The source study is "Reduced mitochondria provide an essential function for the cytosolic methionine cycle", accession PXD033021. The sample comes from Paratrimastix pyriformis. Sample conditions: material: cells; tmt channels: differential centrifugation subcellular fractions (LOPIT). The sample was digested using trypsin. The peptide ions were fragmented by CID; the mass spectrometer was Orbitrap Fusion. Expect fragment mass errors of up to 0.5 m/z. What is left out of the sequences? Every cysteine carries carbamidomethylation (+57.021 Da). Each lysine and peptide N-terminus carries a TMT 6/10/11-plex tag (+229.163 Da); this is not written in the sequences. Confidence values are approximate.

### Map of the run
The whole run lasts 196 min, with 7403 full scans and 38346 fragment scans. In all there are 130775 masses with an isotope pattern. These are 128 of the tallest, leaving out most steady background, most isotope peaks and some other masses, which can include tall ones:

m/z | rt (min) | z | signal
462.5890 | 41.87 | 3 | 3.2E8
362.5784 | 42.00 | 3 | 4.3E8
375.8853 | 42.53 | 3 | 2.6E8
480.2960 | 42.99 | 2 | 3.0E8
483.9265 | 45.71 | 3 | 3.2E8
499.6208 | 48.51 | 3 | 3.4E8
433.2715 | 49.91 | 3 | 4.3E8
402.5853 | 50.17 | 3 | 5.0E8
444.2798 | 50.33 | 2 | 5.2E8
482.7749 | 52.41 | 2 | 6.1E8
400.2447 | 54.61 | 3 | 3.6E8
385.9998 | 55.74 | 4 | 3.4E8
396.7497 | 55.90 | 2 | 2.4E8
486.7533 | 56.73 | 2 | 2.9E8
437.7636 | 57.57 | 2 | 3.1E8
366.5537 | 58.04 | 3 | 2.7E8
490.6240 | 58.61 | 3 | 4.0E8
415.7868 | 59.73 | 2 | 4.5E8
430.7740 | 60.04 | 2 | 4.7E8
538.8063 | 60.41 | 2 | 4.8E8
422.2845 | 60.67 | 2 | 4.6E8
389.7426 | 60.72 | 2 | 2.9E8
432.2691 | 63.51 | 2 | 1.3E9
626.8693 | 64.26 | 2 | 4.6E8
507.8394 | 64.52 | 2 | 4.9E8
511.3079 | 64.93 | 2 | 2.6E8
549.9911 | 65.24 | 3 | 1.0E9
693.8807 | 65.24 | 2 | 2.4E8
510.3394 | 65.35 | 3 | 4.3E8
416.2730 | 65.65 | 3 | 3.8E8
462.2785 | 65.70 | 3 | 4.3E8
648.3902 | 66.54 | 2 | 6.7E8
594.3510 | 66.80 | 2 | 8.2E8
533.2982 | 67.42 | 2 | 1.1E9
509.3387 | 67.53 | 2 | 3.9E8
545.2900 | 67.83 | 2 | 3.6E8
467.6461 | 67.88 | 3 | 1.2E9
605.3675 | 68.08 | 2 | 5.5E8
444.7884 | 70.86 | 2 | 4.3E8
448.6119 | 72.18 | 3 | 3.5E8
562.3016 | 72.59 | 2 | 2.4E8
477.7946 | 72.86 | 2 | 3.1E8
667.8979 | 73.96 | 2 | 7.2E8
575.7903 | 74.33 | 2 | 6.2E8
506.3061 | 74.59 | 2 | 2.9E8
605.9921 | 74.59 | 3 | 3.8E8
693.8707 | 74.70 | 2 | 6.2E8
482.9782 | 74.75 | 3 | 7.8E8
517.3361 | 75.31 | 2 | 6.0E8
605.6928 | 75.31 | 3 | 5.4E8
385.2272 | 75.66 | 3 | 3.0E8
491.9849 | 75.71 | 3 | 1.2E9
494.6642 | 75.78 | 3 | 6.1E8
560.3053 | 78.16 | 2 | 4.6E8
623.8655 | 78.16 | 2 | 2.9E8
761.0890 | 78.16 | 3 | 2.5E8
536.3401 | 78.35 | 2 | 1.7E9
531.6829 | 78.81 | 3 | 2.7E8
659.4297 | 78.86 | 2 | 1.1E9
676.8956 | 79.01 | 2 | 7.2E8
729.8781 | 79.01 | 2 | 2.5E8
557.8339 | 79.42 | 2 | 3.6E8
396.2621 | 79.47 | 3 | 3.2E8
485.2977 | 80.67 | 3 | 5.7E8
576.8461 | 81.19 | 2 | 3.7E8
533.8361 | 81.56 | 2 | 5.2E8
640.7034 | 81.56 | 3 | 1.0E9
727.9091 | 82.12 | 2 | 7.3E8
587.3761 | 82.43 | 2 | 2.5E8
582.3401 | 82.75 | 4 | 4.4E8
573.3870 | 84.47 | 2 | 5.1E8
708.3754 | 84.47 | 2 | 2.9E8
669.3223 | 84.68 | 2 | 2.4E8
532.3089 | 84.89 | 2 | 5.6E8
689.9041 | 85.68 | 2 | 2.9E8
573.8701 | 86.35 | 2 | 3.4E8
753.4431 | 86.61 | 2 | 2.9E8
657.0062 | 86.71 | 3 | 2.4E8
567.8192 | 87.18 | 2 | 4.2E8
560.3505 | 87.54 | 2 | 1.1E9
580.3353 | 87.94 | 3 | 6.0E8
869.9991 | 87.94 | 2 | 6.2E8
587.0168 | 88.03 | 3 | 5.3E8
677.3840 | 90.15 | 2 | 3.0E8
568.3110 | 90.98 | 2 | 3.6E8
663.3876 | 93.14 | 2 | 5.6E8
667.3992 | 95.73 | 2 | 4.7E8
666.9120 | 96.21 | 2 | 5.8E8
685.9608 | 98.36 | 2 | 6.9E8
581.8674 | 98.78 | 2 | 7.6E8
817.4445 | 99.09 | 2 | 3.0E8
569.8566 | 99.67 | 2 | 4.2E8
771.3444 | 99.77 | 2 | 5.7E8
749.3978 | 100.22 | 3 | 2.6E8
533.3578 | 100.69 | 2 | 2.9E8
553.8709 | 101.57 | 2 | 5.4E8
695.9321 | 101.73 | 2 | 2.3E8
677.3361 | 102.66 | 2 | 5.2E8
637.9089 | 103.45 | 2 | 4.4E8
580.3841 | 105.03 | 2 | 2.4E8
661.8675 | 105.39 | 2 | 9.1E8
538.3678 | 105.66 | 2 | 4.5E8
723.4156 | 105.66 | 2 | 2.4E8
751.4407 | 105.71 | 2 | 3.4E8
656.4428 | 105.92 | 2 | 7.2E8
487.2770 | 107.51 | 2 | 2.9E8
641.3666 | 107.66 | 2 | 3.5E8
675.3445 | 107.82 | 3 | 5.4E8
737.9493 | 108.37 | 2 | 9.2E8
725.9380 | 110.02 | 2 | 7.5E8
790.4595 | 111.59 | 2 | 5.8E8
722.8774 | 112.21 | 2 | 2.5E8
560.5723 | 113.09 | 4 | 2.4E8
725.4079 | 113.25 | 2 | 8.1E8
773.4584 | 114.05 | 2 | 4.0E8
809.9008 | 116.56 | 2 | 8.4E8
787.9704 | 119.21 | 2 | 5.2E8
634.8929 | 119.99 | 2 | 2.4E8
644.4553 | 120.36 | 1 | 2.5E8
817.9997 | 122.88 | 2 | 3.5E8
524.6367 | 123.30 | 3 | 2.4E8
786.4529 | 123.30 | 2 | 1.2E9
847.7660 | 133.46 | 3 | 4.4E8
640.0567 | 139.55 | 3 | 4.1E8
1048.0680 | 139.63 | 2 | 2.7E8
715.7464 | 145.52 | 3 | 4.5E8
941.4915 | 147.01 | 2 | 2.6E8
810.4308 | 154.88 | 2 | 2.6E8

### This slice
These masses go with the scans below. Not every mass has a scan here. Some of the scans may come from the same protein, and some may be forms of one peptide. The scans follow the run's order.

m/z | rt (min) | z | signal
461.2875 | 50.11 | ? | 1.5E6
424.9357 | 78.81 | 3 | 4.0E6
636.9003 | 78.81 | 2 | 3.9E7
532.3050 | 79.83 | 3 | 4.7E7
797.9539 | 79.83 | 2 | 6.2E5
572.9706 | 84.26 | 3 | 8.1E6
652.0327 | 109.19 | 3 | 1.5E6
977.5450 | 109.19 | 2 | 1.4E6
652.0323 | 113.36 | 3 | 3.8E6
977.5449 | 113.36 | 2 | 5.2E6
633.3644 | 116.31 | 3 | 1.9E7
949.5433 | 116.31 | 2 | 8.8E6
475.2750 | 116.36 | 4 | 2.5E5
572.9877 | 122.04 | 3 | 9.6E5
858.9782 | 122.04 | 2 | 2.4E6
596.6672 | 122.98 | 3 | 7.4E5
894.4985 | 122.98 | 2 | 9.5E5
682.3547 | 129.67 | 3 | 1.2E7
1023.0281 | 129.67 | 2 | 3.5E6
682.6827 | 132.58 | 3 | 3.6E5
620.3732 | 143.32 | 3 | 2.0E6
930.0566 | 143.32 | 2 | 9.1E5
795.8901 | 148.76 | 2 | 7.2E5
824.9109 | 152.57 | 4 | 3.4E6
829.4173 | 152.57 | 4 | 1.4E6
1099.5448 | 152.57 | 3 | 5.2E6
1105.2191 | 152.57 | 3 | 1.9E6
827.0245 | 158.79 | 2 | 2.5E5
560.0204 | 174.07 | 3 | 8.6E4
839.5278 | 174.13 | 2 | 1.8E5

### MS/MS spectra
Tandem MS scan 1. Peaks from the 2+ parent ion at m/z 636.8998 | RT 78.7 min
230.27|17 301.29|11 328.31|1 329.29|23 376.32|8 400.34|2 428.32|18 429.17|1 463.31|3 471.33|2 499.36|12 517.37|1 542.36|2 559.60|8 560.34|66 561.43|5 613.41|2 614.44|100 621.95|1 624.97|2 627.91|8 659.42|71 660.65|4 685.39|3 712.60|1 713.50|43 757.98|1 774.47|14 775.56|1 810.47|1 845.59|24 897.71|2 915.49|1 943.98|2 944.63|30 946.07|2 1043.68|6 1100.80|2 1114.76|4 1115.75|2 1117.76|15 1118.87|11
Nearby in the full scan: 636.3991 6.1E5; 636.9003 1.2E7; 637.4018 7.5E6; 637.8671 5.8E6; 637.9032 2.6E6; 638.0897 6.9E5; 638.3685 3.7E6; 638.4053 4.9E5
Leading candidate: VVADVPSK
Confidence: 99%
From: Narbonolide/10-deoxymethynolide synthase PikA1 (PAPYR_8948, A0ABQ8U9J5)
Ion assignments: 376.32 is y1, 463.31 is y2, 560.34 is y3, 659.42 is y4, 774.47 is y5, 845.59 is y6, 944.63 is y7, 329.29 is b1, 428.32 is b2, 499.36 is b3, 614.44 is b4, 713.50 is b5, 897.71 is b7, 301.29 is a1, 400.34 is a2, 685.39 is a5, 627.91 is precursor-H2O 2+, 429.17 is b2 M+1, 561.43 is y3 M+1, 775.56 is y5 M+1

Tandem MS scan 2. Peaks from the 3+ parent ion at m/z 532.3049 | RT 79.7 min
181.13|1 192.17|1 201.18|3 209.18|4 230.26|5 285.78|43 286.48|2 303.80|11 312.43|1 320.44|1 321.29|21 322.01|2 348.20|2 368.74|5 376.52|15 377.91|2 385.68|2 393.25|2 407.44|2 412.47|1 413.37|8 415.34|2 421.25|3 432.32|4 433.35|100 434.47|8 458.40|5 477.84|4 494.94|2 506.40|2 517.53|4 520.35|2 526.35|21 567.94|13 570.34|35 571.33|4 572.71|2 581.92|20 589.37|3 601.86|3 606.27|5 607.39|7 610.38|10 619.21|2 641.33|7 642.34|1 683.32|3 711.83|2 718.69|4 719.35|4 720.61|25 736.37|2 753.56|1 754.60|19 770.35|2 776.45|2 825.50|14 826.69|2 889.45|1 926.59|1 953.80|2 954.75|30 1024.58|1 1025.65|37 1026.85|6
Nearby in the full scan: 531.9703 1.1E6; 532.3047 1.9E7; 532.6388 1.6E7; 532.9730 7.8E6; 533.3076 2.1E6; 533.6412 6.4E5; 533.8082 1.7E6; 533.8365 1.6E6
Leading candidate: YLTFAEAHGK
Confidence: 99%
From: Narbonolide/10-deoxymethynolide synthase PikA1 (PAPYR_8948, A0ABQ8U9J5)
Ion assignments: 376.52 is y1, 433.35 is y2, 570.34 is y3, 285.78 is y3 2+, 641.33 is y4, 321.29 is y4 2+, 770.35 is y5, 385.68 is y5 2+, 421.25 is y6 2+, 506.40 is b2, 607.39 is b3, 754.60 is b4, 825.50 is b5, 954.75 is b6, 477.84 is b6 2+, 1025.65 is b7, 581.92 is b8 2+, 610.38 is b9 2+, 589.37 is b3-H2O, 526.35 is precursor-H2O 3+, 434.47 is y2 M+1, 571.33 is y3 M+1, 642.34 is y4 M+1, 826.69 is b5 M+1, 1026.85 is b7 M+1

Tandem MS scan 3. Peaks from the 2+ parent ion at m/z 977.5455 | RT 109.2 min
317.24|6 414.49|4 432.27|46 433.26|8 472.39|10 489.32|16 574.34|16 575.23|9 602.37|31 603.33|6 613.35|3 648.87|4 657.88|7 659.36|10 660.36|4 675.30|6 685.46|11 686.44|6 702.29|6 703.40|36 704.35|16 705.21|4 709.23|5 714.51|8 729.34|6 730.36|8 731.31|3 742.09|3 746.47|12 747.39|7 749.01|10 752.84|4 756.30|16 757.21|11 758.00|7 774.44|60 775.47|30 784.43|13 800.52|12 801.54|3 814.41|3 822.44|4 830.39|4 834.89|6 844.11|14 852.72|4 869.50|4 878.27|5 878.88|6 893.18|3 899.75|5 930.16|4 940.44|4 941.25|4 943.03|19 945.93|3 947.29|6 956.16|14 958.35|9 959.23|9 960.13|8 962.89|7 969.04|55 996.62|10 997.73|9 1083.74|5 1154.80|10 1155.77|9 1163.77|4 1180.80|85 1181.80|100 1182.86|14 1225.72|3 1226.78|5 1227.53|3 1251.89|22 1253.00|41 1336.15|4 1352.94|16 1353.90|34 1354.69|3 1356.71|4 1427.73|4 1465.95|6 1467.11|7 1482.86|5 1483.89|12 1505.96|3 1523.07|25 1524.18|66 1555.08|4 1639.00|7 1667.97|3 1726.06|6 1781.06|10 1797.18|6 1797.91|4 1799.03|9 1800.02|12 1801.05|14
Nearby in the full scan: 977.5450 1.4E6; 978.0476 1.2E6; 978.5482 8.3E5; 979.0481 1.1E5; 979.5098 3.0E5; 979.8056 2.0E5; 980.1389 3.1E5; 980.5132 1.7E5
Leading candidate: SN[Deamidated]GLTAPSPVAQEALLR
Confidence: 99%
From: Narbonolide/10-deoxymethynolide synthase PikA1 (PAPYR_8948, A0ABQ8U9J5)
Ion assignments: 472.39 is y4, 729.34 is y6, 800.52 is y7, 899.75 is y8, 996.62 is y9, 1083.74 is y10, 1180.80 is y11, 1251.89 is y12, 1352.94 is y13, 1523.07 is y15, 317.24 is b1, 432.27 is b2, 489.32 is b3, 602.37 is b4, 703.40 is b5, 774.44 is b6, 958.35 is b8, 1154.80 is b10, 1225.72 is b11, 1353.90 is b12, 1482.86 is b13, 1163.77 is y11-NH3, 1505.96 is y15-NH3, 685.46 is b5-H2O, 756.30 is b6-H2O, 940.44 is b8-H2O, 574.34 is a4, 746.47 is a6, 1639.00 is a15, 433.26 is b2 M+1, 603.33 is b4 M+1, 704.35 is b5 M+1, 775.47 is b6 M+1, 801.54 is y7 M+1, 1155.77 is b10 M+1

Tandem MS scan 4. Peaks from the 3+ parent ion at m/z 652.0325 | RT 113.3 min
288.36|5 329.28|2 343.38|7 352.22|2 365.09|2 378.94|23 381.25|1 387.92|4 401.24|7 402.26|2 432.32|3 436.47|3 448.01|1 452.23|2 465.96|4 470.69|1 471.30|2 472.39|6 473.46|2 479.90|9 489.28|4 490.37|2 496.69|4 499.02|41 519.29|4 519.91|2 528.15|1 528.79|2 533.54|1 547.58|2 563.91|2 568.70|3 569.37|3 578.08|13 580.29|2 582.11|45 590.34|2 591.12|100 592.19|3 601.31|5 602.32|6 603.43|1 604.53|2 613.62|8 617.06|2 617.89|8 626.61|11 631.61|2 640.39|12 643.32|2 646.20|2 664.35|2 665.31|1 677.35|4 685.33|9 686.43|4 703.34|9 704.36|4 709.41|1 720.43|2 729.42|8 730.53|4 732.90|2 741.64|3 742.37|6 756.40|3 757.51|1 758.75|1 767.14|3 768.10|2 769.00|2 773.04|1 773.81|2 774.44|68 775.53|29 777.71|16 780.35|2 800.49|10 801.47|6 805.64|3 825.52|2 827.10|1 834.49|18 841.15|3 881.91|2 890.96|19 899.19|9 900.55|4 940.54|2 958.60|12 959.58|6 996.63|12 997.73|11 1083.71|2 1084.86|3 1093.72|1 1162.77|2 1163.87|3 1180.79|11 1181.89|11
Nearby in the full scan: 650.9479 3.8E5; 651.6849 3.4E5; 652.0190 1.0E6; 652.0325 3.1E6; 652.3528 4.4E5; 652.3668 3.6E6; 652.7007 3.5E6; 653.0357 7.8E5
The same neutral mass as scan 3, at another charge, but 4 min later. Recurring here: that scan's b6, b8, y4, y6, y7, y9, y10 and y11.
Leading candidate: SN[Deamidated]GLTAPSPVAQEALLR
Confidence: 95%
From: Narbonolide/10-deoxymethynolide synthase PikA1 (PAPYR_8948, A0ABQ8U9J5)
Ion assignments: 288.36 is y2, 401.24 is y3, 472.39 is y4, 601.31 is y5, 729.42 is y6, 800.49 is y7, 996.63 is y9, 499.02 is y9 2+, 1083.71 is y10, 1180.79 is y11, 591.12 is y11 2+, 626.61 is y12 2+, 432.32 is b2, 489.28 is b3, 602.32 is b4, 703.34 is b5, 774.44 is b6, 958.60 is b8, 479.90 is b8 2+, 578.08 is b10 2+, 613.62 is b11 2+, 777.71 is b14 2+, 890.96 is b16 2+, 582.11 is y11-H2O 2+, 685.33 is b5-H2O, 756.40 is b6-H2O, 519.29 is b9-H2O 2+, 402.26 is y3 M+1, 473.46 is y4 M+1, 603.43 is b4 M+1, 704.36 is b5 M+1, 730.53 is y6 M+1, 757.51 is b6-H2O M+1, 775.53 is b6 M+1, 801.47 is y7 M+1, 959.58 is b8 M+1

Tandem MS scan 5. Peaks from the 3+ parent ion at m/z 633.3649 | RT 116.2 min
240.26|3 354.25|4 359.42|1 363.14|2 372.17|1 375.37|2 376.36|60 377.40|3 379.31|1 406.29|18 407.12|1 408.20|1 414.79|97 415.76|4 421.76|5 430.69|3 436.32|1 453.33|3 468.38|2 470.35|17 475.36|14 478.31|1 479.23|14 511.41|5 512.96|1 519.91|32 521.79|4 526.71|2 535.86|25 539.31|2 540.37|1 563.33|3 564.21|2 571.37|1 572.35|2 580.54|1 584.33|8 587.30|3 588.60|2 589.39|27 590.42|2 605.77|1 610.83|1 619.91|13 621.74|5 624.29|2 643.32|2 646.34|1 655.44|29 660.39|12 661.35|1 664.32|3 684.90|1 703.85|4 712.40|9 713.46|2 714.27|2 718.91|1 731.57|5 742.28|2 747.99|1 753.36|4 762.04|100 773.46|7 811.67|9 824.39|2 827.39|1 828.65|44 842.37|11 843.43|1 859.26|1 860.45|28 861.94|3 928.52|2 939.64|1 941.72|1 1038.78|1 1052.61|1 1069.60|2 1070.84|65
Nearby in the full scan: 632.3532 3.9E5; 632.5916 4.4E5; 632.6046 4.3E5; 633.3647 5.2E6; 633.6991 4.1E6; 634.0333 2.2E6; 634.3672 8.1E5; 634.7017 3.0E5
Leading candidate: EVEWSPLPAANVK
Confidence: 99%
From: Narbonolide/10-deoxymethynolide synthase PikA1 (PAPYR_8948, A0ABQ8U9J5)
Ion assignments: 376.36 is y1, 475.36 is y2, 589.39 is y3, 660.39 is y4, 731.57 is y5, 828.65 is y6, 414.79 is y6 2+, 519.91 is y8 2+, 563.33 is y9 2+, 587.30 is b3, 773.46 is b4, 860.45 is b5, 479.23 is b6 2+, 535.86 is b7 2+, 584.33 is b8 2+, 619.91 is b9 2+, 655.44 is b10 2+, 762.04 is b12 2+, 572.35 is y3-NH3, 470.35 is b6-H2O 2+, 377.40 is y1 M+1, 590.42 is y3 M+1, 661.35 is y4 M+1

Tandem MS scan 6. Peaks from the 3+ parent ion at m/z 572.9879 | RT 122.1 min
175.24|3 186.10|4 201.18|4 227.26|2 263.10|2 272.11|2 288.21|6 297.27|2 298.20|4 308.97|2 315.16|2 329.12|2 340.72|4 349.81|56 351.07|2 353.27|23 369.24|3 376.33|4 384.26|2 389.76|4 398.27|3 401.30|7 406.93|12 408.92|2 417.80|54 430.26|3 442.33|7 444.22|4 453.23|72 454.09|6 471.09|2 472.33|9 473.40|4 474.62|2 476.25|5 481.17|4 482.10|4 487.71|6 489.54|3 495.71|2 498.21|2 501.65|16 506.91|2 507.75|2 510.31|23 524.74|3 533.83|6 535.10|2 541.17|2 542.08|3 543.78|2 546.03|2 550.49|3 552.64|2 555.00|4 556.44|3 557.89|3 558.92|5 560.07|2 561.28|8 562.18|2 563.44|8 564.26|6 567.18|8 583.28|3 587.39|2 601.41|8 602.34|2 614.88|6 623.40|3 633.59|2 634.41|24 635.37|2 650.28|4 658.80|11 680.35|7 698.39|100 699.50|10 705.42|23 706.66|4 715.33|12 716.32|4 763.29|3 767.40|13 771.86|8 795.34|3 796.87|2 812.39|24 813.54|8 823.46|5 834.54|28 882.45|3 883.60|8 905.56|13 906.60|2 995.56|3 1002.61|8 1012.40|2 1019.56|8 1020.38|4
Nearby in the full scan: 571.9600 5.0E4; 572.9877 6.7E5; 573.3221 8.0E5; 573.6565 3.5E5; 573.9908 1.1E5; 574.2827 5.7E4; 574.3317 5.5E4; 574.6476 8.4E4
Leading candidate: VFSAAEANPEALLR
Confidence: 99%
From: Narbonolide/10-deoxymethynolide synthase PikA1 (PAPYR_8948, A0ABQ8U9J5)
Ion assignments: 175.24 is y1, 288.21 is y2, 401.30 is y3, 472.33 is y4, 601.41 is y5, 698.39 is y6, 349.81 is y6 2+, 812.39 is y7, 406.93 is y7 2+, 883.60 is y8, 442.33 is y8 2+, 506.91 is y9 2+, 476.25 is b2, 563.44 is b3, 634.41 is b4, 705.42 is b5, 353.27 is b5 2+, 834.54 is b6, 417.80 is b6 2+, 905.56 is b7, 453.23 is b7 2+, 1019.56 is b8, 510.31 is b8 2+, 658.80 is b11 2+, 715.33 is b12 2+, 567.18 is precursor-H2O 3+, 473.40 is y4 M+1, 602.34 is y5 M+1, 635.37 is b4 M+1, 699.50 is y6 M+1, 813.54 is y7 M+1, 906.60 is b7 M+1, 1020.38 is b8 M+1

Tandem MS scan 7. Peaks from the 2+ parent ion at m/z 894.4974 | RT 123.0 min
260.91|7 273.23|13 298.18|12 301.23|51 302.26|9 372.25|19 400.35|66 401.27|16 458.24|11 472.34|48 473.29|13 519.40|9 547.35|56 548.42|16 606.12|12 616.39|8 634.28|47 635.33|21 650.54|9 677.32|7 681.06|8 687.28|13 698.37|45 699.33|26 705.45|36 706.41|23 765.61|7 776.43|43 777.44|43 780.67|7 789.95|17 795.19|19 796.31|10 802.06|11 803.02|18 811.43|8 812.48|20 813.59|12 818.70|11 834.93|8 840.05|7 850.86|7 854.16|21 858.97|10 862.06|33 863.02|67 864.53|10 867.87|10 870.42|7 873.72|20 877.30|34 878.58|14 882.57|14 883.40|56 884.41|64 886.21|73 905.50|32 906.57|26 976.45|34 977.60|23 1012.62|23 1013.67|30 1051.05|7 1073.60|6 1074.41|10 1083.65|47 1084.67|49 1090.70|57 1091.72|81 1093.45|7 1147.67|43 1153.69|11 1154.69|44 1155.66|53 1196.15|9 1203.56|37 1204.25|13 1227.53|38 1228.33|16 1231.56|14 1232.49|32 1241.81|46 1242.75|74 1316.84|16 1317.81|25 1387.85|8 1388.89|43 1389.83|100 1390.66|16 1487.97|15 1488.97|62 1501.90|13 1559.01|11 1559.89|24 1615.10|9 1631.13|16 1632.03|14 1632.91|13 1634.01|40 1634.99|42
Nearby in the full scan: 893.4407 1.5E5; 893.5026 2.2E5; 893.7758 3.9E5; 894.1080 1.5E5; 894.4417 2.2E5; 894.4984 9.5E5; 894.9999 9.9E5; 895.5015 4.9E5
Compared with scan 6, this peptide measures about 71.04 Da heavier. Shared peaks include scan 6's y4, y6, y7 and y8. Moved by the same mass: scan 6's b2 to 547.35 (b3 here), b3 to 634.28 (b4 here), b4 to 705.45 (b5 here), b5 to 776.43 (b6 here), b6 to 905.50 (b7 here).
Leading candidate: AVFSAAEANPEALLR
Confidence: 99%
From: Narbonolide/10-deoxymethynolide synthase PikA1 (PAPYR_8948, A0ABQ8U9J5)
Ion assignments: 472.34 is y4, 698.37 is y6, 812.48 is y7, 883.40 is y8, 1012.62 is y9, 1083.65 is y10, 1154.69 is y11, 1241.81 is y12, 1388.89 is y13, 1487.97 is y14, 301.23 is b1, 400.35 is b2, 547.35 is b3, 634.28 is b4, 705.45 is b5, 776.43 is b6, 905.50 is b7, 976.45 is b8, 1090.70 is b9, 1316.84 is b11, 1387.85 is b12, 616.39 is b4-H2O, 687.28 is b5-H2O, 1073.60 is b9-NH3, 273.23 is a1, 372.25 is a2, 519.40 is a3, 677.32 is a5, 473.29 is y4 M+1, 548.42 is b3 M+1, 635.33 is b4 M+1, 699.33 is y6 M+1, 813.59 is y7 M+1, 977.60 is b8 M+1

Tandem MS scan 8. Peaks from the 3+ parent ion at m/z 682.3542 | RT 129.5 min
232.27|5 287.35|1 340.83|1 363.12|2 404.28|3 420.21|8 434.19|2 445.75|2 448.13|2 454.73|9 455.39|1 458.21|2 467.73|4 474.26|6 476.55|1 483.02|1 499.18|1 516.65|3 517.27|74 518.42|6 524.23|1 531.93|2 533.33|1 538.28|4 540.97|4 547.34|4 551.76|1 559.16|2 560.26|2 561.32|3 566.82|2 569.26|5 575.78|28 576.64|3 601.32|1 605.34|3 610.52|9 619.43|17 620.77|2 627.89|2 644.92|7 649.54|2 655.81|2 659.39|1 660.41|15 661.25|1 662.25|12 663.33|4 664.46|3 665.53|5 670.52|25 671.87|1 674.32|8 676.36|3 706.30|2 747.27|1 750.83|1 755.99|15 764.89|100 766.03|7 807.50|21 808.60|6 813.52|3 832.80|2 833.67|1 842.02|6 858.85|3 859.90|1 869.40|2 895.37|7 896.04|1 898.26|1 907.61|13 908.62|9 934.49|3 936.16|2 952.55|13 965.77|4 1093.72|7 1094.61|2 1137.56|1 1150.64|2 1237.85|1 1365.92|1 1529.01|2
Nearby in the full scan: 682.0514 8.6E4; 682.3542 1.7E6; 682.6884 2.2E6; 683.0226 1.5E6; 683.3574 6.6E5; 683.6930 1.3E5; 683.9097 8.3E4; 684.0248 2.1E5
Leading candidate: LAFVFTGQGSQYPGMGR
Confidence: 99%
From: Narbonolide/10-deoxymethynolide synthase PikA1 (PAPYR_8948, A0ABQ8U9J5)
Ion assignments: 232.27 is y2, 420.21 is y4, 517.27 is y5, 895.37 is y8, 952.55 is y9, 540.97 is y10 2+, 569.26 is y11 2+, 561.32 is b3, 660.41 is b4, 807.50 is b5, 454.73 is b6 2+, 965.77 is b7, 1093.72 is b8, 547.34 is b8 2+, 575.78 is b9 2+, 619.43 is b10 2+, 1529.01 is b12, 764.89 is b12 2+, 813.52 is b13 2+, 842.02 is b14 2+, 907.61 is b15 2+, 662.25 is y6-H2O, 934.49 is y9-H2O, 467.73 is y9-H2O 2+, 560.26 is y11-H2O 2+, 566.82 is b9-H2O 2+, 610.52 is b10-H2O 2+, 674.32 is b11-H2O 2+, 755.99 is b12-H2O 2+, 518.42 is y5 M+1, 661.25 is b4 M+1, 1094.61 is b8 M+1

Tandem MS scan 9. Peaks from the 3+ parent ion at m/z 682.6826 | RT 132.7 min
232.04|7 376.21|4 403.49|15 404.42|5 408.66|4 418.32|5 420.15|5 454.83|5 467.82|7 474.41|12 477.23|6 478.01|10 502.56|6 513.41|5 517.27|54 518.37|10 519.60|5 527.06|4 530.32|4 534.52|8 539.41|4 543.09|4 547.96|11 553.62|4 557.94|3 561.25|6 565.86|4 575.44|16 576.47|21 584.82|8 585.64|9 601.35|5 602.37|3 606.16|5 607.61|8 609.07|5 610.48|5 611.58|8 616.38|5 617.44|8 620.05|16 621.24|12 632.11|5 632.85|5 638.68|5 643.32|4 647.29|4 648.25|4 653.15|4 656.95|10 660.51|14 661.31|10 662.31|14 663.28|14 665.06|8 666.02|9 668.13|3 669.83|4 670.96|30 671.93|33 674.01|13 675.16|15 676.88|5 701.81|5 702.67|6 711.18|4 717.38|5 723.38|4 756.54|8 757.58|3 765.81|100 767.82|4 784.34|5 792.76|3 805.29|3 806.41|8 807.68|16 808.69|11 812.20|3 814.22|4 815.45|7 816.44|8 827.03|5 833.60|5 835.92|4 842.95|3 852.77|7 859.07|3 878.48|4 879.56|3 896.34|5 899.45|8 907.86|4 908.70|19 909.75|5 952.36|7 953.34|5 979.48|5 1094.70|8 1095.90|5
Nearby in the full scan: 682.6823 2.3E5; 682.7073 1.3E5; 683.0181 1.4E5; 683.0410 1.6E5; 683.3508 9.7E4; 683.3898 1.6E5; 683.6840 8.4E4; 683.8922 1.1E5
Compared with scan 8, the neutral mass is about 0.99 Da heavier. The peaks in common include that scan's b4, b5 and y5.
Leading candidate: LAFVFTGQ[Deamidated]GSQYPGMGR
Confidence: 75%
Also possible: LAFVFTGQGSQ[Deamidated]YPGMGR (confidence 20%)
From: Narbonolide/10-deoxymethynolide synthase PikA1 (PAPYR_8948, A0ABQ8U9J5)
Ion assignments (first sequence): 517.27 is y5, 660.51 is b4, 807.68 is b5, 908.70 is b6, 1094.70 is b8, 547.96 is b8 2+, 576.47 is b9 2+, 620.05 is b10 2+, 765.81 is b12 2+, 675.16 is b11-H2O 2+, 756.54 is b12-H2O 2+, 518.37 is y5 M+1, 909.75 is b6 M+1

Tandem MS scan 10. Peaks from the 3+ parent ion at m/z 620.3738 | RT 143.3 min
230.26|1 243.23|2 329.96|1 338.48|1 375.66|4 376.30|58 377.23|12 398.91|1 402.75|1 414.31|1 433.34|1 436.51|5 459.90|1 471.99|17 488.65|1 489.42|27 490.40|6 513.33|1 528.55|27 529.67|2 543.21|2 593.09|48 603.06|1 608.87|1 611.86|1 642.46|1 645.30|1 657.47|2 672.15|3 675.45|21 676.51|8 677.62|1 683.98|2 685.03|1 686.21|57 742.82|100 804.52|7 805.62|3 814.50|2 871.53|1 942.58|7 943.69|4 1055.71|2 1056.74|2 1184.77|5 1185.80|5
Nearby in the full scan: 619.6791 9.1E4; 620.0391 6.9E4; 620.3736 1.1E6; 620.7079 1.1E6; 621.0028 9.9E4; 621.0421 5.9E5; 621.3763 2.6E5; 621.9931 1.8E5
Leading candidate: ALVETAGALEWLK
Confidence: 99%
From: Narbonolide/10-deoxymethynolide synthase PikA1 (PAPYR_8948, A0ABQ8U9J5)
Ion assignments: 376.30 is y1, 489.42 is y2, 675.45 is y3, 804.52 is y4, 642.46 is b4, 814.50 is b6, 871.53 is b7, 436.51 is b7 2+, 942.58 is b8, 471.99 is b8 2+, 1055.71 is b9, 528.55 is b9 2+, 1184.77 is b10, 593.09 is b10 2+, 686.21 is b11 2+, 742.82 is b12 2+, 377.23 is y1 M+1, 490.40 is y2 M+1, 676.51 is y3 M+1, 805.62 is y4 M+1, 943.69 is b8 M+1, 1056.74 is b9 M+1, 1185.80 is b10 M+1

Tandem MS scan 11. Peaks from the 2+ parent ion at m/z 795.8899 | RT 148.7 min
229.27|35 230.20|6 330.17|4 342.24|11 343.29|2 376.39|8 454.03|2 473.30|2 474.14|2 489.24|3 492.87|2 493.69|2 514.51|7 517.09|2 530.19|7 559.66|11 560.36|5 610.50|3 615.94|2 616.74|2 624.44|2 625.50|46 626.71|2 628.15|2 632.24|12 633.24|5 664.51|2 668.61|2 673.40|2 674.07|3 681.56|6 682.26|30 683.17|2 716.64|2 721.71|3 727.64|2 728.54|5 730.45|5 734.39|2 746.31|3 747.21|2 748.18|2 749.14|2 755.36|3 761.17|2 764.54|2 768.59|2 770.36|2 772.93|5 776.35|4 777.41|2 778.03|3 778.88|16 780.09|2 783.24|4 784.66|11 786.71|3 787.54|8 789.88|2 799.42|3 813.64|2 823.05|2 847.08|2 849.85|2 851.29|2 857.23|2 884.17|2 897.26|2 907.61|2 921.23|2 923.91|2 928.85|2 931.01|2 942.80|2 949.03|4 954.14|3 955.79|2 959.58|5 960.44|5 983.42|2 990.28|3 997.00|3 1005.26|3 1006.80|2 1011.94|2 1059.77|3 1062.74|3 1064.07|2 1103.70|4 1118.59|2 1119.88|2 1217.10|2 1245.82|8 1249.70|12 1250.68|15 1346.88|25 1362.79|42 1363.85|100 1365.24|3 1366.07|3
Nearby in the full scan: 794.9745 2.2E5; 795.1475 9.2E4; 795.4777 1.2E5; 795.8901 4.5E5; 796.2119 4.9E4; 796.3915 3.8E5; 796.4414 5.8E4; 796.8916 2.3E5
Leading candidate: ENAGEDCLMLPL
Confidence: 98%
From: Narbonolide/10-deoxymethynolide synthase PikA1 (PAPYR_8948, A0ABQ8U9J5)
Ion assignments: 229.27 is y2, 342.24 is y3, 730.45 is b5, 1249.70 is b9, 1362.79 is b10

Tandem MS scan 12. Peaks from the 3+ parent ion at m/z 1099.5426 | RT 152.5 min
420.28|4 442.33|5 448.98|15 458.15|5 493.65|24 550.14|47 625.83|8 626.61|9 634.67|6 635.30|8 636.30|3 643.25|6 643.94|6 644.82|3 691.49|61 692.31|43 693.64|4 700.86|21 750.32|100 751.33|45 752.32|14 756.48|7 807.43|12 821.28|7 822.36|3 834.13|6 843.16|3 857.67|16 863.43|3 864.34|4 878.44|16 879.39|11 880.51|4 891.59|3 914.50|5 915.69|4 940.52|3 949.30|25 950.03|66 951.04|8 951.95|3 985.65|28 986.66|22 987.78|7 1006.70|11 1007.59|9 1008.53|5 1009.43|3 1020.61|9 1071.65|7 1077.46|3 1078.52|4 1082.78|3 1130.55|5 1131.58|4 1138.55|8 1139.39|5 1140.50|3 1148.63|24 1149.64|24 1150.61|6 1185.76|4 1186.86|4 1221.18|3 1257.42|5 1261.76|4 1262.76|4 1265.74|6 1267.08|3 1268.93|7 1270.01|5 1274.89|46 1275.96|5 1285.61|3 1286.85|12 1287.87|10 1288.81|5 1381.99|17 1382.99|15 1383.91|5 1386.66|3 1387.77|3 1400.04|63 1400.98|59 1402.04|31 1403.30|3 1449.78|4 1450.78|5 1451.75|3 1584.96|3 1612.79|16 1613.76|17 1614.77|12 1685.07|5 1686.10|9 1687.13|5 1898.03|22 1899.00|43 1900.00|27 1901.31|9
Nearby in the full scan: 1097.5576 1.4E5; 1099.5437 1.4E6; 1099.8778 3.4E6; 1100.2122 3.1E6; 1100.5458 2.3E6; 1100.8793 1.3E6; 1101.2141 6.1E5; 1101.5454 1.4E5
Leading candidate: VISNLTGAISTLPSTPETFMEGAPCCSAR
Confidence: 99%
From: Narbonolide/10-deoxymethynolide synthase PikA1 (PAPYR_8948, A0ABQ8U9J5)
Ion assignments: 750.32 is y6, 878.44 is y8, 1138.55 is y10, 1285.61 is y11, 1386.66 is y12, 1612.79 is y14, 1898.03 is y17, 949.30 is y17 2+, 442.33 is b2, 756.48 is b5, 985.65 is b8, 550.14 is b9 2+, 1185.76 is b10, 1286.85 is b11, 1400.04 is b12, 1685.07 is b15, 843.16 is b15 2+, 891.59 is b16 2+, 626.61 is b4-NH3, 1268.93 is b11-H2O, 1381.99 is b12-H2O, 493.65 is b8 2+ or y4, 857.67 is b6 or y15 2+, 751.33 is y6 M+1, 879.39 is y8 M+1, 986.66 is b8 M+1, 1139.39 is y10 M+1, 1270.01 is b11-H2O M+1, 1287.87 is b11 M+1, 1382.99 is b12-H2O M+1, 1400.98 is b12 M+1, 1613.76 is y14 M+1

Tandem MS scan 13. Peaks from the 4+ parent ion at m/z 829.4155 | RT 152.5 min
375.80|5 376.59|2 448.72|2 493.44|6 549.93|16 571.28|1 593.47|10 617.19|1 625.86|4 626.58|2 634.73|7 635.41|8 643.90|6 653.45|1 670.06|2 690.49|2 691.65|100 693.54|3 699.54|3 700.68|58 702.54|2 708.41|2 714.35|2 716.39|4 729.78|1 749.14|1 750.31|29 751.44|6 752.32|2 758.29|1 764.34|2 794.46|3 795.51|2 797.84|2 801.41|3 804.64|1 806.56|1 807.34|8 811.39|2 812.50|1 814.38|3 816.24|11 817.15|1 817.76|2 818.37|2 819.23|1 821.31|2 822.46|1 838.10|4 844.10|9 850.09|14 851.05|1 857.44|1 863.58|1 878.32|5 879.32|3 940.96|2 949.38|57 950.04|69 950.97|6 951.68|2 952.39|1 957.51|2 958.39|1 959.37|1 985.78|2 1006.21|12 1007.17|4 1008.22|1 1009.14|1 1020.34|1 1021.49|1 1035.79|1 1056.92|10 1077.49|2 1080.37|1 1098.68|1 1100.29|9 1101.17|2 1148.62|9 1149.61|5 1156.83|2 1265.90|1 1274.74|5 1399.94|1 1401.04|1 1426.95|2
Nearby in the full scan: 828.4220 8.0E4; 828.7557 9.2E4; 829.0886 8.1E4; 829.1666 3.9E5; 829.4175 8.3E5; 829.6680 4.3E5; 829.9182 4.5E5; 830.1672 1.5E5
Leading candidate: VISNLTGAISTLPSTPETFM[Oxidation]EGAPCCSAR via the M+2 peak
Confidence: 90%
From: Narbonolide/10-deoxymethynolide synthase PikA1 (PAPYR_8948, A0ABQ8U9J5)
Ion assignments: 750.31 is y6, 375.80 is y6 2+, 821.31 is y7, 878.32 is y8, 549.93 is b9 2+, 593.47 is b10 2+, 700.68 is b12 2+, 751.44 is y6 M+1, 822.46 is y7 M+1, 879.32 is y8 M+1

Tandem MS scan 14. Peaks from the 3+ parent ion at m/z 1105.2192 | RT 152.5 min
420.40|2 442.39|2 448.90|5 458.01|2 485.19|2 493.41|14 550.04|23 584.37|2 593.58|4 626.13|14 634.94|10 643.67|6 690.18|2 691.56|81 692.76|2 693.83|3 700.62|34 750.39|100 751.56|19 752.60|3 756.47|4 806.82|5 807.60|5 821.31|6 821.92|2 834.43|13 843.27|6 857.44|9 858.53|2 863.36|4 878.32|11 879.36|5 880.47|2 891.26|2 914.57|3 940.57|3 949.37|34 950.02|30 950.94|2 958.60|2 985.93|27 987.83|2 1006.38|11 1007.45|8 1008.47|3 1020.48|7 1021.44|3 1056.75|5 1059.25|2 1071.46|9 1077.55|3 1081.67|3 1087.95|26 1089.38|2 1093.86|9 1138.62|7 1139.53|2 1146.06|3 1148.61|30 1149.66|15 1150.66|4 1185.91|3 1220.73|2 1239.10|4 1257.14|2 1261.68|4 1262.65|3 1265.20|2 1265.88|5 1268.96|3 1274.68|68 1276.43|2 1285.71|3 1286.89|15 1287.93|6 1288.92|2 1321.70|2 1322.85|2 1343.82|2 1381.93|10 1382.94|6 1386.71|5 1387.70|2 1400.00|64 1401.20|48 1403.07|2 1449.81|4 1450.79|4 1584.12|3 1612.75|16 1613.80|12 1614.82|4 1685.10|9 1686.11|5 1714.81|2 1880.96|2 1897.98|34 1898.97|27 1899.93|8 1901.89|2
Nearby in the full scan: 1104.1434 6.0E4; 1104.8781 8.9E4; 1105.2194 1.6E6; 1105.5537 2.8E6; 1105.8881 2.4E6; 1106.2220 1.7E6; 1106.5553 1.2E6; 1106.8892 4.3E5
Leading candidate: VISNLTGAISTLPSTPETFM[Oxidation]EGAPCCSAR via the M+1 peak
Confidence: 70%
Also possible: VISNLTGAISTLP[Oxidation]STPETFMEGAPCCSAR via the M+1 peak (confidence 15%); another sequence or form (confidence 15%)
From: Narbonolide/10-deoxymethynolide synthase PikA1 (PAPYR_8948, A0ABQ8U9J5)
Ion assignments (first sequence): 493.41 is y4, 750.39 is y6, 878.32 is y8, 442.39 is b2, 643.67 is b4, 756.47 is b5, 914.57 is b7, 985.93 is b8, 550.04 is b9 2+, 1185.91 is b10, 1286.89 is b11, 1400.00 is b12, 700.62 is b12 2+, 1584.12 is b14, 1685.10 is b15, 843.27 is b15 2+, 1268.96 is b11-H2O, 1381.93 is b12-H2O, 834.43 is b15-H2O 2+, 1071.46 is b19-H2O 2+, 751.56 is y6 M+1, 879.36 is y8 M+1, 1287.93 is b11 M+1, 1686.11 is b15 M+1

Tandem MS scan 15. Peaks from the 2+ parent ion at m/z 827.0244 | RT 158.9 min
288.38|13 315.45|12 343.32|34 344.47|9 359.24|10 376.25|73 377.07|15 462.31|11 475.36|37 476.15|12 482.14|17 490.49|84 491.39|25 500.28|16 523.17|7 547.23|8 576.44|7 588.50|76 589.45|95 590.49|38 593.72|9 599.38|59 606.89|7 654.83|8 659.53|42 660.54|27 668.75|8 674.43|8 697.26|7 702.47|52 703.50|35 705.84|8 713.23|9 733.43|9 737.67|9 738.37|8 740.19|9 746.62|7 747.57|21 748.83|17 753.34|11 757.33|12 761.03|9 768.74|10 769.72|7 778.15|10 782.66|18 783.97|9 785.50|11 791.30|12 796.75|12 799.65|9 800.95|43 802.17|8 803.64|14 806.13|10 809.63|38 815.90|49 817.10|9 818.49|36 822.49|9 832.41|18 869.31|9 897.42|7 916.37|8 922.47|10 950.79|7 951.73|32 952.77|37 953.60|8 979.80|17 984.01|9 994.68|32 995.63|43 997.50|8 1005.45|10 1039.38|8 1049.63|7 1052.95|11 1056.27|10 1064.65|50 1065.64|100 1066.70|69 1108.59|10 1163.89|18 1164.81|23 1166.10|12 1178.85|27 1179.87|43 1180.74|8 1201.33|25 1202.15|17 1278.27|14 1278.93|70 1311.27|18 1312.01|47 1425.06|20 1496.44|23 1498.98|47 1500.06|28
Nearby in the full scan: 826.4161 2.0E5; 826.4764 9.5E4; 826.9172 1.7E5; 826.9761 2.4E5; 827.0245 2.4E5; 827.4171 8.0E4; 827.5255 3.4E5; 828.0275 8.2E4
Leading candidate: LFVLEYALVK
Confidence: 99%
From: Narbonolide/10-deoxymethynolide synthase PikA1 (PAPYR_8948, A0ABQ8U9J5)
Ion assignments: 376.25 is y1, 475.36 is y2, 588.50 is y3, 659.53 is y4, 822.49 is y5, 951.73 is y6, 1064.65 is y7, 1163.89 is y8, 343.32 is b1, 490.49 is b2, 589.45 is b3, 702.47 is b4, 994.68 is b6, 1065.64 is b7, 1178.85 is b8, 315.45 is a1, 462.31 is a2, 674.43 is a4, 377.07 is y1 M+1, 491.39 is b2 M+1, 590.49 is b3 M+1, 1066.70 is b7 M+1

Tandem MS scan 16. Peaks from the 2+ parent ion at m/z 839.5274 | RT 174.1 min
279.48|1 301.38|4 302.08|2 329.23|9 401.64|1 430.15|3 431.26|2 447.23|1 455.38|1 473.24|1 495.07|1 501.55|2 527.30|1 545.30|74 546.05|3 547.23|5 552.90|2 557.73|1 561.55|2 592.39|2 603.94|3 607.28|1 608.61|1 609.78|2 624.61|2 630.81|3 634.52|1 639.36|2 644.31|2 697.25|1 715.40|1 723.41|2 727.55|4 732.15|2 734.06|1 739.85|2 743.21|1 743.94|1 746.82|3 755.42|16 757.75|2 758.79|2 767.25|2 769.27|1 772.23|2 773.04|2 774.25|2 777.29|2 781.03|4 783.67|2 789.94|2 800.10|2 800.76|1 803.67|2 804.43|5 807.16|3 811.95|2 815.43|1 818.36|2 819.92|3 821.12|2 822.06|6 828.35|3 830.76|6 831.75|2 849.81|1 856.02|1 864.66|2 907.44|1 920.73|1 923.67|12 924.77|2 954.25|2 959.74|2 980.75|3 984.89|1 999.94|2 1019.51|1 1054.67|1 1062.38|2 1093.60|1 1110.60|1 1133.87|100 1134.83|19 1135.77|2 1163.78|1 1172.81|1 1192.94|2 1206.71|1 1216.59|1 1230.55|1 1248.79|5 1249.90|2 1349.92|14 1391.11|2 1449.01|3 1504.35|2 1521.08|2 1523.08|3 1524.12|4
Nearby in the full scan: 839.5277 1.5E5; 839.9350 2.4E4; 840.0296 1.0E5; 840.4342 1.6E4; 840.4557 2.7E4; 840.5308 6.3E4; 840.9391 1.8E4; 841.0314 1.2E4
Leading candidate: VTDPLPQLLALLR
Confidence: 99%
From: Narbonolide/10-deoxymethynolide synthase PikA1 (PAPYR_8948, A0ABQ8U9J5)
Ion assignments: 923.67 is y8, 1133.87 is y10, 1248.79 is y11, 1349.92 is y12, 329.23 is b1, 545.30 is b3, 755.42 is b5, 301.38 is a1, 727.55 is a5, 830.76 is precursor-H2O 2+, 924.77 is y8 M+1, 1134.83 is y10 M+1, 1249.90 is y11 M+1

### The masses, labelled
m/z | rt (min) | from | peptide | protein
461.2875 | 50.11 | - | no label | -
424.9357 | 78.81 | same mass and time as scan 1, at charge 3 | VVADVPSK | Narbonolide/10-deoxymethynolide synthase PikA1 (A0ABQ8U9J5)
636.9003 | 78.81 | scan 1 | VVADVPSK | Narbonolide/10-deoxymethynolide synthase PikA1 (A0ABQ8U9J5)
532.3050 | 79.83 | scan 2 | YLTFAEAHGK | Narbonolide/10-deoxymethynolide synthase PikA1 (A0ABQ8U9J5)
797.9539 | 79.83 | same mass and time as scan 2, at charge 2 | YLTFAEAHGK | Narbonolide/10-deoxymethynolide synthase PikA1 (A0ABQ8U9J5)
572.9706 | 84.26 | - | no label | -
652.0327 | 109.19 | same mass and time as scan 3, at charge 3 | SN[Deamidated]GLTAPSPVAQEALLR | Narbonolide/10-deoxymethynolide synthase PikA1 (A0ABQ8U9J5)
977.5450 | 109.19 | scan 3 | SN[Deamidated]GLTAPSPVAQEALLR | Narbonolide/10-deoxymethynolide synthase PikA1 (A0ABQ8U9J5)
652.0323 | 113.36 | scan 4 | SN[Deamidated]GLTAPSPVAQEALLR | Narbonolide/10-deoxymethynolide synthase PikA1 (A0ABQ8U9J5)
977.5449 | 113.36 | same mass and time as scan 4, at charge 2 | SN[Deamidated]GLTAPSPVAQEALLR | Narbonolide/10-deoxymethynolide synthase PikA1 (A0ABQ8U9J5)
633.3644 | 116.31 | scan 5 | EVEWSPLPAANVK | Narbonolide/10-deoxymethynolide synthase PikA1 (A0ABQ8U9J5)
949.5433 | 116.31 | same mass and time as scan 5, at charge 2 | EVEWSPLPAANVK | Narbonolide/10-deoxymethynolide synthase PikA1 (A0ABQ8U9J5)
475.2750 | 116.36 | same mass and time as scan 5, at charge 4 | EVEWSPLPAANVK | Narbonolide/10-deoxymethynolide synthase PikA1 (A0ABQ8U9J5)
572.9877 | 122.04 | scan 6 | VFSAAEANPEALLR | Narbonolide/10-deoxymethynolide synthase PikA1 (A0ABQ8U9J5)
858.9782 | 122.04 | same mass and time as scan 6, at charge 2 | VFSAAEANPEALLR | Narbonolide/10-deoxymethynolide synthase PikA1 (A0ABQ8U9J5)
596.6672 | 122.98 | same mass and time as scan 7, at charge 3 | AVFSAAEANPEALLR | Narbonolide/10-deoxymethynolide synthase PikA1 (A0ABQ8U9J5)
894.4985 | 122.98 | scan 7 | AVFSAAEANPEALLR | Narbonolide/10-deoxymethynolide synthase PikA1 (A0ABQ8U9J5)
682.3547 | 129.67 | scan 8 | LAFVFTGQGSQYPGMGR | Narbonolide/10-deoxymethynolide synthase PikA1 (A0ABQ8U9J5)
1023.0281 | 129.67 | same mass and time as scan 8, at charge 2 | LAFVFTGQGSQYPGMGR | Narbonolide/10-deoxymethynolide synthase PikA1 (A0ABQ8U9J5)
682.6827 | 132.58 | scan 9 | LAFVFTGQ[Deamidated]GSQYPGMGR (site uncertain) | Narbonolide/10-deoxymethynolide synthase PikA1 (A0ABQ8U9J5)
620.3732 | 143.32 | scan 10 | ALVETAGALEWLK | Narbonolide/10-deoxymethynolide synthase PikA1 (A0ABQ8U9J5)
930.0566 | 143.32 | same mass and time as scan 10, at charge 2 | ALVETAGALEWLK | Narbonolide/10-deoxymethynolide synthase PikA1 (A0ABQ8U9J5)
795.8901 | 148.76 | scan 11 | ENAGEDCLMLPL | Narbonolide/10-deoxymethynolide synthase PikA1 (A0ABQ8U9J5)
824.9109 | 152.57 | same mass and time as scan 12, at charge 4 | VISNLTGAISTLPSTPETFMEGAPCCSAR | Narbonolide/10-deoxymethynolide synthase PikA1 (A0ABQ8U9J5)
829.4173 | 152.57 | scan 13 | VISNLTGAISTLPSTPETFM[Oxidation]EGAPCCSAR via the M+2 peak | Narbonolide/10-deoxymethynolide synthase PikA1 (A0ABQ8U9J5)
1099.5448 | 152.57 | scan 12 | VISNLTGAISTLPSTPETFMEGAPCCSAR | Narbonolide/10-deoxymethynolide synthase PikA1 (A0ABQ8U9J5)
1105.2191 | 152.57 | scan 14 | VISNLTGAISTLPSTPETFM[Oxidation]EGAPCCSAR via the M+1 peak (site uncertain) | Narbonolide/10-deoxymethynolide synthase PikA1 (A0ABQ8U9J5)
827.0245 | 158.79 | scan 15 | LFVLEYALVK | Narbonolide/10-deoxymethynolide synthase PikA1 (A0ABQ8U9J5)
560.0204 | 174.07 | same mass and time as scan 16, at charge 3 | VTDPLPQLLALLR | Narbonolide/10-deoxymethynolide synthase PikA1 (A0ABQ8U9J5)
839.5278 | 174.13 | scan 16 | VTDPLPQLLALLR | Narbonolide/10-deoxymethynolide synthase PikA1 (A0ABQ8U9J5)

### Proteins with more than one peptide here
- Scans 1, 2, 3, 4, 5, 6, 7, 8, 9, 10, 11, 12, 13, 14, 15 and 16: 12 peptides of Narbonolide/10-deoxymethynolide synthase PikA1 (PAPYR_8948, A0ABQ8U9J5). These scans cover residues 1271-1287, 1462-1471, 1529-1545, 1598-1607, 1753-1794, 1938-1945, 1952-1964, 2169-2180, 2326-2340 and 2357-2369 of its 17079 residues.